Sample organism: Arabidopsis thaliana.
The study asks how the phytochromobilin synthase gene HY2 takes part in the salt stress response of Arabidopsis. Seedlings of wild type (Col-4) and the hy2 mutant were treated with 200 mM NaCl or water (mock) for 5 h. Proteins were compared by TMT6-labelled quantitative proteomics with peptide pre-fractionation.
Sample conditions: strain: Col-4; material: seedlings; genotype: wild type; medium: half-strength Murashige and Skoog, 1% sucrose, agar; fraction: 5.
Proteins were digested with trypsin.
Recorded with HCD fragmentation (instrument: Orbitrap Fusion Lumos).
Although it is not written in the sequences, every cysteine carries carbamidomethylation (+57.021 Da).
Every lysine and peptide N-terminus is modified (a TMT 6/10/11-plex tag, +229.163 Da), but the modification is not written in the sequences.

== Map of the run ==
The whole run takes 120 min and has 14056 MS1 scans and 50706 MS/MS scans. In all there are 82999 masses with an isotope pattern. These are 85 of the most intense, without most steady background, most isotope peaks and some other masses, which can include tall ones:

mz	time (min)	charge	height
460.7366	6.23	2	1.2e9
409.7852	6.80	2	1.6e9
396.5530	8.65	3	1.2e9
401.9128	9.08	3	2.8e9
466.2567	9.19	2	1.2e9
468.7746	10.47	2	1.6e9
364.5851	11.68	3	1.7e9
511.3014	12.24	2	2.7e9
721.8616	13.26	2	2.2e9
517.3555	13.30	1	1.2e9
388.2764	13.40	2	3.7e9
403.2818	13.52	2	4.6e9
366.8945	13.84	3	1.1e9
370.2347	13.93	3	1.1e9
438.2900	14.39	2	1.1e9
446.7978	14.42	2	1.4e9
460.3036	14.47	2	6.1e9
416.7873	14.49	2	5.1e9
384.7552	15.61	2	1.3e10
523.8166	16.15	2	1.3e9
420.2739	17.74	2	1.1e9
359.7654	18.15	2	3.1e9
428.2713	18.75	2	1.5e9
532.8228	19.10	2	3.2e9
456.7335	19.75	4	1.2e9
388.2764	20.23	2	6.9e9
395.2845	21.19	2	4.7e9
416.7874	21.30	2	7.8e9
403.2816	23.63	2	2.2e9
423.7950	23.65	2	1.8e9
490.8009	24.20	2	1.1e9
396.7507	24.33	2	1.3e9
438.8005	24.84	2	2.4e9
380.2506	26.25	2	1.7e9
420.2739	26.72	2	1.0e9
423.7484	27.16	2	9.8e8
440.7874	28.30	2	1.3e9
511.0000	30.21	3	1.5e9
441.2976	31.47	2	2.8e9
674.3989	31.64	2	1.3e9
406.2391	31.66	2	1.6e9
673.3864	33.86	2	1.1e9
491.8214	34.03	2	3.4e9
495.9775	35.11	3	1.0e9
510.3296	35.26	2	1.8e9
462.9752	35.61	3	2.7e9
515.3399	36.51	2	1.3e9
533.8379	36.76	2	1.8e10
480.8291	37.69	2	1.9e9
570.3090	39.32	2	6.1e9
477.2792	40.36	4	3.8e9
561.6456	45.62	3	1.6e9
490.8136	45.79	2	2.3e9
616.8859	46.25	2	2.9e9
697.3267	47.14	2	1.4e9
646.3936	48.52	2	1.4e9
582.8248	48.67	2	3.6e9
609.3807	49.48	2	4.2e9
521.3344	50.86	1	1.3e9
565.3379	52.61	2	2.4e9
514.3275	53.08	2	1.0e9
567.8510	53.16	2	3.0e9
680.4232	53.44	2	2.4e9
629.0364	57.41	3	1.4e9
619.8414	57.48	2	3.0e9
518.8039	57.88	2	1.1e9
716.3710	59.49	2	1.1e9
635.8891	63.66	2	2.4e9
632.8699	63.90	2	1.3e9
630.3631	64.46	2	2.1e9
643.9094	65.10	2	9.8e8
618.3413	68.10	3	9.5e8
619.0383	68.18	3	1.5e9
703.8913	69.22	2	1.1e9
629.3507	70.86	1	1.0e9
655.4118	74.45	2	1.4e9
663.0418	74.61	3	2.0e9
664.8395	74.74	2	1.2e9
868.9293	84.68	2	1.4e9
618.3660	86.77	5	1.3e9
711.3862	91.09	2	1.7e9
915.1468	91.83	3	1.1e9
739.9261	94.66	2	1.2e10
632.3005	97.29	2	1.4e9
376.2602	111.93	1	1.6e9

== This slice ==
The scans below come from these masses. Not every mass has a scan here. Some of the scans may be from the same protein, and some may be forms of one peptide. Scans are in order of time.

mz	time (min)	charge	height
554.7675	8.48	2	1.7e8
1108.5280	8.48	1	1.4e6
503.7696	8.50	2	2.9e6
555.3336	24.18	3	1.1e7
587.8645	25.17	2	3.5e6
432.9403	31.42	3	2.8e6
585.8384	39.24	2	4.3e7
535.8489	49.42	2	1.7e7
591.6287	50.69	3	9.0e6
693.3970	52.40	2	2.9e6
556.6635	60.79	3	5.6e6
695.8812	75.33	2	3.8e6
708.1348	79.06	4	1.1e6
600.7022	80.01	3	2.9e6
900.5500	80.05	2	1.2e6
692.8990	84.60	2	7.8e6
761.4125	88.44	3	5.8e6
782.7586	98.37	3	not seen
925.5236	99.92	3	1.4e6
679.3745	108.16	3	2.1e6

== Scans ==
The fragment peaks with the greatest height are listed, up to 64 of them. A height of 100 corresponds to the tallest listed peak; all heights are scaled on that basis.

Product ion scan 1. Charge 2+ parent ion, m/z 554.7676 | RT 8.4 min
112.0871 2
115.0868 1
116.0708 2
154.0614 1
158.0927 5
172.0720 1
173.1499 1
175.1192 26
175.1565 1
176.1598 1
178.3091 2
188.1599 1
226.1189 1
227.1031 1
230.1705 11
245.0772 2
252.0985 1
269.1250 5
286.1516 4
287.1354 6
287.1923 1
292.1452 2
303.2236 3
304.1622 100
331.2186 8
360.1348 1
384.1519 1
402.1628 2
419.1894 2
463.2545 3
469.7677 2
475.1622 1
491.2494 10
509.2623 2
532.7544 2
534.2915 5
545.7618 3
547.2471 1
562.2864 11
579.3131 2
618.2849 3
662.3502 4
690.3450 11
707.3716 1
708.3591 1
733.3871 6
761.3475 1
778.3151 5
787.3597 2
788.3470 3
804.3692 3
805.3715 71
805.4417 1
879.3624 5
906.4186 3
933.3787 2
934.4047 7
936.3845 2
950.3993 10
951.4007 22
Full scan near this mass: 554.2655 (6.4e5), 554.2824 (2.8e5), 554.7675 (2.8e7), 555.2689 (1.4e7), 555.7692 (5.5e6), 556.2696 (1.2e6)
Assignments: y1 +R (175.1192), y2 +E (304.1622), y3 +D (419.1894), y4 +Q (547.2471), y5 +A (618.2849), y6 +C (778.3151), b1 +T (331.2186), b2 +C (491.2494), b3 +A (562.2864), b4 +Q (690.3450), b5 +D (805.3715), y1-NH3 (158.0927), y2-H2O (286.1516), y2-NH3 (287.1354), y3-NH3 (402.1628), b5-H2O (787.3597), b5-NH3 (788.3470), a1 (303.2236), a2 (463.2545), a3 (534.2915), a4 (662.3502), precursor-H2O++ (545.7618), int DE (245.0772), int CAQ (360.1348), int CAQD (475.1622), imm(R-NH3) (112.0871), intact tag (230.1705)
Proposed peptides:
* TCAQDER (99%)

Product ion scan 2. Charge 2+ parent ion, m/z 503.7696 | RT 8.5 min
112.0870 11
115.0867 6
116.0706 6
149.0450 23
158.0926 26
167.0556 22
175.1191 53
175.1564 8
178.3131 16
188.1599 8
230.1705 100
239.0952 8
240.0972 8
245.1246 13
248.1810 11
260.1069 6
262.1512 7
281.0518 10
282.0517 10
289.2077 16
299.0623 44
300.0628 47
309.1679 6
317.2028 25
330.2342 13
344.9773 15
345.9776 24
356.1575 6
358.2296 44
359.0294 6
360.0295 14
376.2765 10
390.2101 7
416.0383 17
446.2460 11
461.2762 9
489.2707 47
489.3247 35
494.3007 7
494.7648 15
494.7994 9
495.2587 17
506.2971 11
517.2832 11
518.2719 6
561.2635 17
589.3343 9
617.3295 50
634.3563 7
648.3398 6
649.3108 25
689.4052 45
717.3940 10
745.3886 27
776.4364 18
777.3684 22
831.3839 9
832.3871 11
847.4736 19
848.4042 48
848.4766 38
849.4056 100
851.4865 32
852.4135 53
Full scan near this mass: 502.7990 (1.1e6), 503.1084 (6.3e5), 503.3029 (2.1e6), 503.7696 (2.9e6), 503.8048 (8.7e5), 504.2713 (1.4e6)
Assignments: nothing assigned
Proposed peptides: no reliable match

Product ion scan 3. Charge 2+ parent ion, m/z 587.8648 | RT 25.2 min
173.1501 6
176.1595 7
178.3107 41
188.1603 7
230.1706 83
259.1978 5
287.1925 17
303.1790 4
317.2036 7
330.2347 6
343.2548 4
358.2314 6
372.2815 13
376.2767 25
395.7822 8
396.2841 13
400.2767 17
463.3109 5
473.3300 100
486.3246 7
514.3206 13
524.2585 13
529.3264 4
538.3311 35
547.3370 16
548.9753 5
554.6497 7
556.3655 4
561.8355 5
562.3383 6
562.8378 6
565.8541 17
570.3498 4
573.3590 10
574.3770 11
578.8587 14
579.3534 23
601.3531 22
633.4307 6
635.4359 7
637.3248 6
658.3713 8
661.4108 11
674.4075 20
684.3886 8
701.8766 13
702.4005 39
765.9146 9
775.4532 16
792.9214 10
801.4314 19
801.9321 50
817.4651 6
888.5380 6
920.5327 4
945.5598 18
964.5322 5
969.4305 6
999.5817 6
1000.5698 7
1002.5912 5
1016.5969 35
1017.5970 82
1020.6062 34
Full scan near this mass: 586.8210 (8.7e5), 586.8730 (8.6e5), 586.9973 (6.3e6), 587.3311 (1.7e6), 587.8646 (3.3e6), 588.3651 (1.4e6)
Assignments: y1 +K (376.2767), y2 +P (473.3300), y3 +T (574.3770), y4 +S (661.4108), y5 +N (775.4532), y6 +L (888.5380), b1 +G (287.1925), b2 +L (400.2767), b3 +N (514.3206), b4 +S (601.3531), b5 +T (702.4005), y3-H2O (556.3655), b5-H2O (684.3886), a1 (259.1978), a2 (372.2815), a3 (486.3246), a4 (573.3590), a5 (674.4075), precursor-H2O++ (578.8587), precursor-NH3++ (579.3534), intact tag (230.1706)
Proposed peptides:
* GLNSTPK (99%)

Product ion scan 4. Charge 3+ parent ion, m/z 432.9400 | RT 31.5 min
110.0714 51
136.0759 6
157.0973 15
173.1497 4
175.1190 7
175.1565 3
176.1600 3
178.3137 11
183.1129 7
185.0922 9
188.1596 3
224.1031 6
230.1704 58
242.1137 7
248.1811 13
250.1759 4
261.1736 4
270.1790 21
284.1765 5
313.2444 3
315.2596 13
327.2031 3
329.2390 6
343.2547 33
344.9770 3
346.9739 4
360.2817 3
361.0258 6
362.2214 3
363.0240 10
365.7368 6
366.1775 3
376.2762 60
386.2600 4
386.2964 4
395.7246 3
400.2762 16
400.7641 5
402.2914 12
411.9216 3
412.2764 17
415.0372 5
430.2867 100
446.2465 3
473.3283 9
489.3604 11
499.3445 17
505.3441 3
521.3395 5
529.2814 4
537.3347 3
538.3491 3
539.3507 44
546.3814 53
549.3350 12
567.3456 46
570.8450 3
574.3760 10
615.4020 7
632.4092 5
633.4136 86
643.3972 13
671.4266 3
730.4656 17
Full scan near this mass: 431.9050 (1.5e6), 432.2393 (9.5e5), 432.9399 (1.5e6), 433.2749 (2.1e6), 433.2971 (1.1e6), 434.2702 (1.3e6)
Assignments: y1 +K (376.2762), y2 +L (489.3604), y3 +G (546.3814), y4 +S (633.4136), y5 +P (730.4656), y5++ (365.7368), b1 +L (343.2547), b2 +S (430.2867), b3 +H (567.3456), b3++ (284.1765), y4-H2O (615.4020), b2-H2O (412.2764), b3-H2O (549.3350), b6-H2O++ (395.7246), a1 (315.2596), a2 (402.2914), a3 (539.3507), int PS-CO (157.0973), int PS (185.0922), int PSG-H2O (224.1031), int PSG (242.1137), imm(H) (110.0714), intact tag (230.1704)
Proposed peptides:
* LSHPSGLK (99%)

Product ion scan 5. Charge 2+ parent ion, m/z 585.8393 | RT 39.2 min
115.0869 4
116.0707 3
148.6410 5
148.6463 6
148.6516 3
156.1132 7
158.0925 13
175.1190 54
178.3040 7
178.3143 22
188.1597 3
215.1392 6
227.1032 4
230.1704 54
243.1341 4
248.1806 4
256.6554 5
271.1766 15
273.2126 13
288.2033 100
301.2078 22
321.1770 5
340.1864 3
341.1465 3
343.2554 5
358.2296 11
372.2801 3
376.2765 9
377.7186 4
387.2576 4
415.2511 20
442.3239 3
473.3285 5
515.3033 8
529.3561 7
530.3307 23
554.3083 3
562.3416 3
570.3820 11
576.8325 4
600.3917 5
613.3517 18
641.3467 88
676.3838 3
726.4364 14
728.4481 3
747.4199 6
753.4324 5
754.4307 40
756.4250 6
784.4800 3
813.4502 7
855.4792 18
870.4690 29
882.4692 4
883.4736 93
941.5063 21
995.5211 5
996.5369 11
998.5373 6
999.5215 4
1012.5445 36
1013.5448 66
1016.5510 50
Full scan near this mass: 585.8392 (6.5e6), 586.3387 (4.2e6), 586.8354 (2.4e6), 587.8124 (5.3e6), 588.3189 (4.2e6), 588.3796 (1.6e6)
Assignments: y1 +R (175.1190), y2 +I (288.2033), y4 +IE (530.3307), y6 +PE (756.4250), y7 +G (813.4502), y8 +G (870.4690), b1 +A (301.2078), b2 +G (358.2296), b3 +G (415.2511), b5 +PE (641.3467), b6 +I (754.4307), b7 +E (883.4736), y1-NH3 (158.0925), y2-NH3 (271.1766), a1 (273.2126), a3 (387.2576), a5 (613.3517), a6 (726.4364), a7 (855.4792), precursor-H2O++ (576.8325), int EI-CO (215.1392), int PE (227.1032), int EI (243.1341), int PEI (340.1864), int GGPE (341.1465), intact tag (230.1704)
Proposed peptides:
* AGGPEIEIR (99%)

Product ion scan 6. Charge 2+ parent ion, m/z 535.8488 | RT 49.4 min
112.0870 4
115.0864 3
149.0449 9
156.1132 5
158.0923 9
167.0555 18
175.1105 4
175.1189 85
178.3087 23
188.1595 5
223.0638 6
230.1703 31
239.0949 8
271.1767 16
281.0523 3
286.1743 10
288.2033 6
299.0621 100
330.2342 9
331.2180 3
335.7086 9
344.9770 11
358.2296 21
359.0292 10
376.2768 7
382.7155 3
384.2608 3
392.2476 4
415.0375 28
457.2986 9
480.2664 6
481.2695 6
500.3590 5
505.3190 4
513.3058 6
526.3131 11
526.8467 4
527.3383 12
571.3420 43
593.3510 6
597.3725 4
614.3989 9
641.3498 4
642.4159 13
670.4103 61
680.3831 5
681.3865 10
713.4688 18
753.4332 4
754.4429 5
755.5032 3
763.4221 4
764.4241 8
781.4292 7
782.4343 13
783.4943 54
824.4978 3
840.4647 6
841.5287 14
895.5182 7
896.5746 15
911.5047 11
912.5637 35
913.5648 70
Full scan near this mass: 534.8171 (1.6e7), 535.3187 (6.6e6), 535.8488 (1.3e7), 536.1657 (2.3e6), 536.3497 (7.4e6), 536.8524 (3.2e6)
Assignments: y1 +R (175.1189), y2 +L (288.2033), y4 +VL (500.3590), y5 +N (614.3989), y6 +V (713.4688), b1 +Q (358.2296), b2 +V (457.2986), b3 +N (571.3420), b4 +V (670.4103), b5 +L (783.4943), b6 +L (896.5746), y1-NH3 (158.0923), y2-NH3 (271.1767), y3-NH3 (384.2608), y5-NH3 (597.3725), a1 (330.2342), a4 (642.4159), a5 (755.5032), precursor-H2O++ (526.8467), precursor-NH3++ (527.3383), imm(R-NH3) (112.0870), intact tag (230.1703)
Proposed peptides:
* QVNVLLR (99%)

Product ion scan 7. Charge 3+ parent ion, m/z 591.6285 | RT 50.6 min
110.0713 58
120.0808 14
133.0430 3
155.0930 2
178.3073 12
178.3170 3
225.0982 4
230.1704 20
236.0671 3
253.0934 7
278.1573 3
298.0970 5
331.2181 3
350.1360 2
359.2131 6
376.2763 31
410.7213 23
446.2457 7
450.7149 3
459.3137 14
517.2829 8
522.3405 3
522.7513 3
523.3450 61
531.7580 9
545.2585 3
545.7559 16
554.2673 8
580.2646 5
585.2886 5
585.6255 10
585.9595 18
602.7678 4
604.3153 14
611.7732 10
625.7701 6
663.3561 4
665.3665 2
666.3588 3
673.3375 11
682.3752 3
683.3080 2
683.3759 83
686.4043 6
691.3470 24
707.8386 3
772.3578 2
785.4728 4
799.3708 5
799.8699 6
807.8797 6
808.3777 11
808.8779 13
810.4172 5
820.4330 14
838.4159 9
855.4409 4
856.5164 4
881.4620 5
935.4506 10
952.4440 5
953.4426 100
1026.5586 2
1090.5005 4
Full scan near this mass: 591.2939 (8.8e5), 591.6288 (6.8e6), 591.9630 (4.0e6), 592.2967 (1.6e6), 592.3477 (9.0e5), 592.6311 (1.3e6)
Assignments: y1 +K (376.2763), y2 +F (523.3450), y3 +C (683.3759), y4 +H (820.4330), y4++ (410.7213), y7++ +SFD (585.2886), y10++ +SAS (707.8386), b1 +E (359.2131), b2 +S (446.2457), b3 +A (517.2829), b4 +S (604.3153), b5 +S (691.3470), b6 +F (838.4159), b7 +D (953.4426), b8 +H (1090.5005), b8++ (545.7559), b9++ +C (625.7701), y3-H2O (665.3665), b5-H2O (673.3375), a1 (331.2181), a5 (663.3561), a6 (810.4172), precursor-H2O+++ (585.6255), int DH-CO (225.0982), int DH (253.0934), int HC (298.0970), int SFD (350.1360), imm(H) (110.0713), imm(F) (120.0808), imm(C(cam)) (133.0430), intact tag (230.1704), precursor-H2O+++ iso1 (585.9595)
Proposed peptides:
* ESASSFDHCFK (99%)

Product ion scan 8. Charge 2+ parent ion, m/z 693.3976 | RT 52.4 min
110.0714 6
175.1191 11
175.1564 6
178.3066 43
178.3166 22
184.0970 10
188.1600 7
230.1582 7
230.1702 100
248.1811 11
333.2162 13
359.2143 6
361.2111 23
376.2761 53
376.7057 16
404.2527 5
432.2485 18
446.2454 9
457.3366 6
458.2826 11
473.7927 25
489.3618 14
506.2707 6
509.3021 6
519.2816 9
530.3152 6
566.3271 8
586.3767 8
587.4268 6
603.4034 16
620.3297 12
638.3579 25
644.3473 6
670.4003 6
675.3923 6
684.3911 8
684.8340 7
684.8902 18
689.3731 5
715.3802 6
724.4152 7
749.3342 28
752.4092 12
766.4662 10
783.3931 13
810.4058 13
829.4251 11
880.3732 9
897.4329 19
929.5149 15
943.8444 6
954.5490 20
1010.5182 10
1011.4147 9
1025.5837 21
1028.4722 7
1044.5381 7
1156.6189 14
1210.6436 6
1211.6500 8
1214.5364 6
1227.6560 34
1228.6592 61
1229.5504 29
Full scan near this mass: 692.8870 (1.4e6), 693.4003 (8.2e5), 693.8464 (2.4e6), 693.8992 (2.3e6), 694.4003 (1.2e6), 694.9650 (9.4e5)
Assignments: y1 +K (376.2761), y2 +L (489.3618), y3 +N (603.4034), y4 +Y (766.4662), y6 +ST (954.5490), y7 +A (1025.5837), b1 +M (361.2111), b2 +A (432.2485), b3 +S (519.2816), b4 +T (620.3297), b5 +Y (783.3931), b6 +N (897.4329), b7 +L (1010.5182), y3-NH3 (586.3767), a1 (333.2162), a2 (404.2527), precursor-H2O++ (684.3911), precursor-NH3++ (684.8902), intact tag (230.1702)
Proposed peptides:
* MASTYNLK (99%)

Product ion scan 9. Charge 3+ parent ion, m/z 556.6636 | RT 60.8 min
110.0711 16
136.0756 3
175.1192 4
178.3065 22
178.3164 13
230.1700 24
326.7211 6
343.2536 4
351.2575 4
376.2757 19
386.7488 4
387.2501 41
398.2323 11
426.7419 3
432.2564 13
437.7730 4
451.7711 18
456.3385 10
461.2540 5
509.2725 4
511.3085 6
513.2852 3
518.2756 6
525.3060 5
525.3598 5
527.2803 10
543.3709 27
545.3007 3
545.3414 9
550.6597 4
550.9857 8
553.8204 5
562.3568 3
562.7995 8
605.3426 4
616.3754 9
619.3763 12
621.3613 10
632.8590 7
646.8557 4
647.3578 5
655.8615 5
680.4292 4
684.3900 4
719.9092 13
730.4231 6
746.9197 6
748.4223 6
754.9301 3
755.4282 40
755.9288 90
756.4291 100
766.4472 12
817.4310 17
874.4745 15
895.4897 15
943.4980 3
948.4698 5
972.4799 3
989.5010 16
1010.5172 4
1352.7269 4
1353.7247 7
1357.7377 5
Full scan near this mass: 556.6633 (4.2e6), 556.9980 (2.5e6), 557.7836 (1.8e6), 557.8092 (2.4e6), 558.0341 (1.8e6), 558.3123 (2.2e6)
Assignments: y1 +K (376.2757), y2 +W (562.3568), y3 +G (619.3763), y4 +F (766.4472), y5 +E (895.4897), y6 +D (1010.5172), y7++ +K (684.3900), b3++ +AKD (387.2501), b4++ +E (451.7711), b5++ +F (525.3060), b6++ +G (553.8204), b7++ +W (646.8557), b6-NH3++ (545.3007), precursor-H2O+++ (550.6597), precursor-NH3+++ (550.9857), intact tag (230.1700), b7++ iso1 (647.3578)
Proposed peptides:
* AKDEFGWK (99%)

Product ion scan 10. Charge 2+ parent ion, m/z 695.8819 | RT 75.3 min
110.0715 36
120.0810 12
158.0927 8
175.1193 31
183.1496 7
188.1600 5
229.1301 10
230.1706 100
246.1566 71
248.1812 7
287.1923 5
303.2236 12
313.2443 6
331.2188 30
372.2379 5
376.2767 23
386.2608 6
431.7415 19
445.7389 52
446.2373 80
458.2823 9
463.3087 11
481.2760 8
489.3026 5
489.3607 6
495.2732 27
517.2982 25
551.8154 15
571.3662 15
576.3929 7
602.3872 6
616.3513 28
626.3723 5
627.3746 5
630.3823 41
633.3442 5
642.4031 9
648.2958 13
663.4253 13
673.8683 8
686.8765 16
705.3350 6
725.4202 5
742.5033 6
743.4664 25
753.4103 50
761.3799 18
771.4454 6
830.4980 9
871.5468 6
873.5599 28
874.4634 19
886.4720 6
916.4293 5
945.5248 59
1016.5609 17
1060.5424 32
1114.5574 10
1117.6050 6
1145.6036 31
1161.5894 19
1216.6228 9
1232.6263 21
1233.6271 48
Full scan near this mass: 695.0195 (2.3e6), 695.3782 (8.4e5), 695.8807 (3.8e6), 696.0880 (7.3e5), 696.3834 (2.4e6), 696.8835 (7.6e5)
Assignments: y1 +R (175.1193), y2 +A (246.1566), y4 +AE (446.2373), y6 +SD (648.2958), y7 +L (761.3799), y8 +L (874.4634), y9 +W (1060.5424), b1 +T (331.2188), b2 +W (517.2982), b3 +L (630.3823), b4 +L (743.4664), b5 +S (830.4980), b6 +D (945.5248), b7 +A (1016.5609), b8 +E (1145.6036), y1-NH3 (158.0927), y2-NH3 (229.1301), a1 (303.2236), a2 (489.3026), a3 (602.3872), a8 (1117.6050), precursor-H2O++ (686.8765), intact tag (230.1706)
Proposed peptides:
* TWLLSDAEAR (99%)

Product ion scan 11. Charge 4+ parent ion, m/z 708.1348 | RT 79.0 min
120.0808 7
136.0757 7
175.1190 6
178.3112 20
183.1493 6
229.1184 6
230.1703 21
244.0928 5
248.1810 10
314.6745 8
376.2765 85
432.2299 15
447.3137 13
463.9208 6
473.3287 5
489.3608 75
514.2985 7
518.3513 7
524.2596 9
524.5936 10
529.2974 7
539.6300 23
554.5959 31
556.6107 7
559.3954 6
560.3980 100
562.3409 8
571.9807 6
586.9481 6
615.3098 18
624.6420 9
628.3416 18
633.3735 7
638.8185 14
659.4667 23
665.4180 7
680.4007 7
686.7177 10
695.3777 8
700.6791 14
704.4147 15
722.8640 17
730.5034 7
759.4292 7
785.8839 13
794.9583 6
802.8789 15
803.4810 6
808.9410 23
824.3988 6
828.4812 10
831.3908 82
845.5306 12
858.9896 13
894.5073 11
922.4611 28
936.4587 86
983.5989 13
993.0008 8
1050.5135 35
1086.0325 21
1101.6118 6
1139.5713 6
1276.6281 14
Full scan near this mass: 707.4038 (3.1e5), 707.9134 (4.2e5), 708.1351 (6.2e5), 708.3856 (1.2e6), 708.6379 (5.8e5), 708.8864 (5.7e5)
Assignments: y1 +K (376.2765), y2 +I (489.3608), y3 +A (560.3980), y4 +V (659.4667), y5 +A (730.5034), y6 +D (845.5306), b2 +FH (514.2985), b3 +N (628.3416), b3++ (314.6745), b8 (1139.5713), b9 +H (1276.6281), b9++ (638.8185), b11++ +PA (722.8640), b12++ +C (802.8789), b13++ +G (831.3908), b13+++ (554.5959), b14+++ +P (586.9481), b15++ +L (936.4587), b15+++ (624.6420), b16++ +I (993.0008), b17++ +D (1050.5135), b17+++ (700.6791), b18++ +A (1086.0325), int VE (229.1184), imm(F) (120.0808), intact tag (230.1703)
Proposed peptides:
* FHNPGVEEHPACGPLIDAVAIK (99%)

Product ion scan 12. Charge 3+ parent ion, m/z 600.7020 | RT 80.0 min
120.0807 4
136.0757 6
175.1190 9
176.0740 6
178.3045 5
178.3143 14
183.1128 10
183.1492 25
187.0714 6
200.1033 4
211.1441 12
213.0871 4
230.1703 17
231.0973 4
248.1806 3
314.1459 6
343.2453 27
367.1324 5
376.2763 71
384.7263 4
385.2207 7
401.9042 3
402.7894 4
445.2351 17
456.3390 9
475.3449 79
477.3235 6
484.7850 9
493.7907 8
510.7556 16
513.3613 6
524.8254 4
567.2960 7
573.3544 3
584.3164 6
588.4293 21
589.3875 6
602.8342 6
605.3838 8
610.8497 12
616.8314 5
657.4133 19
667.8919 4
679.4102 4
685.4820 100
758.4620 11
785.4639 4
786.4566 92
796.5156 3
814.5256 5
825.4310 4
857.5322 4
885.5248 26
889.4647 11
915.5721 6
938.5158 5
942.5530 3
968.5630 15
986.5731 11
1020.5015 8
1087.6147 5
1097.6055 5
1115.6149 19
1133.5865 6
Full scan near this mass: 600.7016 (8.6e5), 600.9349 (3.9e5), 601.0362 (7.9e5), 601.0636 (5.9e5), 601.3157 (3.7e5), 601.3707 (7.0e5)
Assignments: y1 +K (376.2763), y2 +V (475.3449), y3 +I (588.4293), y4 +P (685.4820), y4++ (343.2453), y5 +E (814.5256), y6 +T (915.5721), b2 +LL (456.3390), b3 +G (513.3613), b5 +SG (657.4133), b6 +E (786.4566), b7 +V (885.5248), b8 +T (986.5731), b9 +E (1115.6149), y5-H2O (796.5156), b8-H2O (968.5630), b9-H2O (1097.6055), a6 (758.4620), a7 (857.5322), a9 (1087.6147), int PI-CO (183.1492), int GE (187.0714), int PI (211.1441), int TE-H2O (213.0871), int TE (231.0973), intact tag (230.1703)
Proposed peptides:
* LLGSGEVTEPIVK (99%)

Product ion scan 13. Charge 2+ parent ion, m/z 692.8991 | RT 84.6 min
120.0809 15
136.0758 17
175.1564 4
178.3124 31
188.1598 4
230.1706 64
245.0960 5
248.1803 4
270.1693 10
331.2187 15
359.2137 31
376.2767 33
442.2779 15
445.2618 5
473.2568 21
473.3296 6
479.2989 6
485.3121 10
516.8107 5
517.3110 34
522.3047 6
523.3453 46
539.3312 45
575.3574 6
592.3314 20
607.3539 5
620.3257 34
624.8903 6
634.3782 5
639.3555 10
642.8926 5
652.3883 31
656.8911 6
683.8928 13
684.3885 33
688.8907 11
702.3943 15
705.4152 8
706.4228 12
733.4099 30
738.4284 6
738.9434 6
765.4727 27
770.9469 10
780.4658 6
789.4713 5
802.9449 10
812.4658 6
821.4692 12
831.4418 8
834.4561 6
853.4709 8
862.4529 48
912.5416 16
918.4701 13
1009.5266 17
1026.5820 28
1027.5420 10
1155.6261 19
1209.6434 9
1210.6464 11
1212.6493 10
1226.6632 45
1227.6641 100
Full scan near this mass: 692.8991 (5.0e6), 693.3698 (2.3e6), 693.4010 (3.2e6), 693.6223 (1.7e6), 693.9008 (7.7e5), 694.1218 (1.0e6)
Assignments: y1 +K (376.2767), y2 +F (523.3453), y3 +E (652.3883), y4 +L (765.4727), y5 +F (912.5416), y6 +N (1026.5820), b1 +E (359.2137), b2 +N (473.2568), b3 +F (620.3257), b4 +L (733.4099), b5 +E (862.4529), b6 +F (1009.5266), y3-H2O (634.3782), a1 (331.2187), a2 (445.2618), a3 (592.3314), a4 (705.4152), a5 (834.4561), precursor-H2O++ (683.8928), precursor-NH3++ (684.3885), imm(F) (120.0809), intact tag (230.1706)
Proposed peptides:
* ENFLEFK (99%)
Likely co-fragmented peptide: M[Oxidation]TPTKPM[Oxidation]VVETFSEYPPLGR/4 at m/z 693.37, with y4 (442.2779), y5 (539.3312), y6 (702.3943), y7 (831.4418), y8 (918.4701)

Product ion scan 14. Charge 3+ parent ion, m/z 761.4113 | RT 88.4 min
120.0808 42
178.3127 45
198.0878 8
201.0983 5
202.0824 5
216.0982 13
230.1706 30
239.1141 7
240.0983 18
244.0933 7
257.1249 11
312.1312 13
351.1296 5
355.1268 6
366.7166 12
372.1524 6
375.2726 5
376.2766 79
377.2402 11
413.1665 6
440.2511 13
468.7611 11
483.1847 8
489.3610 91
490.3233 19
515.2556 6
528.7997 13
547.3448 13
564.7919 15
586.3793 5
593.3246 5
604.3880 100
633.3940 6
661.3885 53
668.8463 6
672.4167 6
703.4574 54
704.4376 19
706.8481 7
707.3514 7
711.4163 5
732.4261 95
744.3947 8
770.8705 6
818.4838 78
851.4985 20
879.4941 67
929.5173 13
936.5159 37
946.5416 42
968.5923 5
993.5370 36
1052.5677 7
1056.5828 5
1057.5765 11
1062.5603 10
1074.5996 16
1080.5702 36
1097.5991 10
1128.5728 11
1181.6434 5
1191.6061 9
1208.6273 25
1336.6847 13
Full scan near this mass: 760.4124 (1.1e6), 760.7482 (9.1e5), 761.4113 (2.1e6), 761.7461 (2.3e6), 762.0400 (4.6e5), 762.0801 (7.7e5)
Assignments: y1 +K (376.2766), y2 +L (489.3610), y3 +D (604.3880), y4 +V (703.4574), y5 +D (818.4838), y6 +Q (946.5416), y7 +Q (1074.5996), b1 +F (377.2402), b2 +L (490.3233), b3 +G (547.3448), b4 +N (661.3885), b5 +A (732.4261), b6 +F (879.4941), b7 +G (936.5159), b8 +G (993.5370), b9 +S (1080.5702), b10 +Q (1208.6273), b11 +Q (1336.6847), y3-H2O (586.3793), y6-NH3 (929.5173), y7-H2O (1056.5828), y7-NH3 (1057.5765), y7-H2O++ (528.7997), y8-NH3++ (593.3246), b9-H2O (1062.5603), b10-NH3 (1191.6061), a4 (633.3940), a6 (851.4985), a9 (1052.5677), int SQ-H2O (198.0878), int GGS (202.0824), int SQ (216.0982), int QD (244.0933), int QQ (257.1249), int QQD (372.1524), imm(F) (120.0808), intact tag (230.1706)
Proposed peptides:
* FLGNAFGGSQQQDVDLK (99%)

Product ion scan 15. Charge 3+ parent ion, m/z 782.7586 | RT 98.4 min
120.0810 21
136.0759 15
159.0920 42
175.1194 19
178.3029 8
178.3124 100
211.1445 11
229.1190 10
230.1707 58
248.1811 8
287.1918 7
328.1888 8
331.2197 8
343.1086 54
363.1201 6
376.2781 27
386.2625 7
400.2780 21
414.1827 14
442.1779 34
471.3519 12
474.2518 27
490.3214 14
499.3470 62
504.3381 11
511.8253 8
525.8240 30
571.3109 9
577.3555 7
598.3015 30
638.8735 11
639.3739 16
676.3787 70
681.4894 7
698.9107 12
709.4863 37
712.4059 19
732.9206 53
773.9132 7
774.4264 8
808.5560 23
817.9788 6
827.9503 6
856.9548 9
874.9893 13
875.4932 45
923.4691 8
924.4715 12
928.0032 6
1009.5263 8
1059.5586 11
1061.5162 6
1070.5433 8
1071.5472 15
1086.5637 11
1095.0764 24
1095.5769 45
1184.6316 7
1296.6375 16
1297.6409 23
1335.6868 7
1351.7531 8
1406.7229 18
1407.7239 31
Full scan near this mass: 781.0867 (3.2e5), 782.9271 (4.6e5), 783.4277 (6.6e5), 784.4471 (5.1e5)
Assignments: y1 +R (175.1194), y4 +FFE (598.3015), y7 +PLD (923.4691), y8 +F (1070.5433), y10 +PE (1296.6375), b1 +T (331.2197), b6++ (525.8240), b8++ +PE (638.8735), b9++ +F (712.4059), b12++ +PLD (874.9893), imm(F) (120.0810), imm(Y) (136.0759), intact tag (230.1707), b8++ iso1 (639.3739), y10 iso1 (1297.6409)
Proposed peptides:
* TYAGAKPEFPLDFFER (90%)

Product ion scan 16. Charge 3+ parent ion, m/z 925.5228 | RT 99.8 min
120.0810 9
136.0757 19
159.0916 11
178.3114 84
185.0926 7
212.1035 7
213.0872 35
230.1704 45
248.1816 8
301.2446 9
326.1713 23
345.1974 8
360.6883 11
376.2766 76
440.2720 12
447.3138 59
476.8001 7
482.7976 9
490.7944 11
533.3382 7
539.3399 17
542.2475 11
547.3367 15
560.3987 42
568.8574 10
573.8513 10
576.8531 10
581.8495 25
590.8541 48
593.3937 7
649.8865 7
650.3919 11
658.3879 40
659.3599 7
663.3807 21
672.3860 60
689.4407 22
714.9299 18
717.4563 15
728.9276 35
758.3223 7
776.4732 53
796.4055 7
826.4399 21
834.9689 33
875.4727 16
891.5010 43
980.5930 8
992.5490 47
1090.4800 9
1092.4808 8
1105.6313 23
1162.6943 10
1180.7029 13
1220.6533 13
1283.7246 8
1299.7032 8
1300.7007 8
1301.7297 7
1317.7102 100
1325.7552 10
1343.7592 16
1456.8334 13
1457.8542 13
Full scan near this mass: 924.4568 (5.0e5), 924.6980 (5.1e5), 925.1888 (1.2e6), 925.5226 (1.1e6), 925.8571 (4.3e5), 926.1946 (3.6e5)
Assignments: nothing assigned
Proposed peptides: none found

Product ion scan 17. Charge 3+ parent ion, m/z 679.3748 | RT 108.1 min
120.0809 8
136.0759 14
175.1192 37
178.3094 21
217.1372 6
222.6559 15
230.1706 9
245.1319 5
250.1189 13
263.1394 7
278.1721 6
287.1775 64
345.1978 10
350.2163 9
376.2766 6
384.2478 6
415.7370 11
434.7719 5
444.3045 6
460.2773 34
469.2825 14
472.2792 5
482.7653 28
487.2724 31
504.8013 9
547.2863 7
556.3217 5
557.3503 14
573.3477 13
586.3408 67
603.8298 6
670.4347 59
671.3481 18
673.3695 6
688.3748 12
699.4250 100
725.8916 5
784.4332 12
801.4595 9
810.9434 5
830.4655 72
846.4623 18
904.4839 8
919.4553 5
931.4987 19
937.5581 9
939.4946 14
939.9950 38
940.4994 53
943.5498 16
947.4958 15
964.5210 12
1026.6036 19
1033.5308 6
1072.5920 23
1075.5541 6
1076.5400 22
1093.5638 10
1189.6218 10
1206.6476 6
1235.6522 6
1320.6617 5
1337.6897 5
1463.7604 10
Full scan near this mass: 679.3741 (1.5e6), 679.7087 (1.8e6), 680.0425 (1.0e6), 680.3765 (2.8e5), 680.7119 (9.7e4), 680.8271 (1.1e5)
Assignments: y1 +R (175.1192), y3 +IR (444.3045), y3++ (222.6559), y4 +E (573.3477), y4++ (287.1775), y5 +D (688.3748), y6 +I (801.4595), y7 +Y (964.5210), y7++ (482.7653), y8 +E (1093.5638), y8++ (547.2863), y9 +I (1206.6476), y9++ (603.8298), y10 +M (1337.6897), y11++ +L (725.8916), y13++ +AV (810.9434), y14++ +A (846.4623), b1 +D (345.1978), b3 +AA (487.2724), b4 +V (586.3408), b5 +L (699.4250), b6 +M (830.4655), b7 +I (943.5498), b8 +E (1072.5920), b9 +Y (1235.6522), b11 +ID (1463.7604), b14++ +EIR (931.4987), y4-NH3 (556.3217), y4-H2O++ (278.1721), y5-NH3 (671.3481), y6-NH3 (784.4332), y7-NH3 (947.4958), y8-H2O (1075.5541), y8-NH3 (1076.5400), y9-NH3 (1189.6218), y10-NH3 (1320.6617), precursor-H2O+++ (673.3695), int LM-CO (217.1372), int LM (245.1319), imm(Y) (136.0759), intact tag (230.1706)
Proposed peptides:
* DAAVLMIEYIDEIRR (99%)

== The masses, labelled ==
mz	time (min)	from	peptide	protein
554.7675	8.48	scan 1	TCAQDER	DGR1 (or a close relative)
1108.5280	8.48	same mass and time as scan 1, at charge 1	TCAQDER	DGR1 (or a close relative)
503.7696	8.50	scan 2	not assigned	-
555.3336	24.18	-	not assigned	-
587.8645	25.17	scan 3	GLNSTPK	ARID5
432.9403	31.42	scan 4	LSHPSGLK	BIG
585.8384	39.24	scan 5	AGGPEIEIR	DGR1
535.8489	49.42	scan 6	QVNVLLR	LYSA2 (or a close relative)
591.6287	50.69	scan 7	ESASSFDHCFK	LYSA2
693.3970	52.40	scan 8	MASTYNLK	LYSA2 (or a close relative)
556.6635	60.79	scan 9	AKDEFGWK	BIG
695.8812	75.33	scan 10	TWLLSDAEAR	ARID5
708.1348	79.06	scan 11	FHNPGVEEHPACGPLIDAVAIK	DGR1
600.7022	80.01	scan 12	LLGSGEVTEPIVK	ARID5
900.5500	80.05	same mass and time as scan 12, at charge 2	LLGSGEVTEPIVK	ARID5
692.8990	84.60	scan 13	ENFLEFK	ARID5
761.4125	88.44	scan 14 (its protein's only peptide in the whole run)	FLGNAFGGSQQQDVDLK	Alpha/beta-Hydrolases superfamily protein (A4IJ41) (rests on one peptide)
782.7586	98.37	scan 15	TYAGAKPEFPLDFFER	BIG
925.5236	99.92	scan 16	not assigned	-
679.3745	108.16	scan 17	DAAVLMIEYIDEIRR	LYSA2 (or a close relative)

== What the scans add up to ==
- Scans 1, 5 and 11: 3 peptides of Protein DUF642 L-GALACTONO-1,4-LACTONE-RESPONSIVE GENE 1 (DGR1, Q9SSB7). These scans cover residues 116-122 and 154-184 of its 370 residues. 1 of the peptides could also come from a close relative.
- Scans 3, 10, 12 and 13: 4 peptides of AT-rich interactive domain-containing protein 5 (ARID5, Q0WNR6). These scans cover residues 125-134, 158-164, 283-295 and 298-304 of its 434 residues.
- Scans 4, 9 and 15: 3 peptides of Auxin transport protein BIG (BIG, Q9SRU2). These scans cover residues 2154-2169, 2301-2308 and 4430-4437 of its 5098 residues.
- Scans 6, 7, 8 and 17: 4 peptides of Diaminopimelate decarboxylase 2, chloroplastic (LYSA2, Q94A94). These scans cover residues 63-73, 212-218, 282-296 and 449-456 of its 489 residues. 3 of the peptides could also come from a close relative.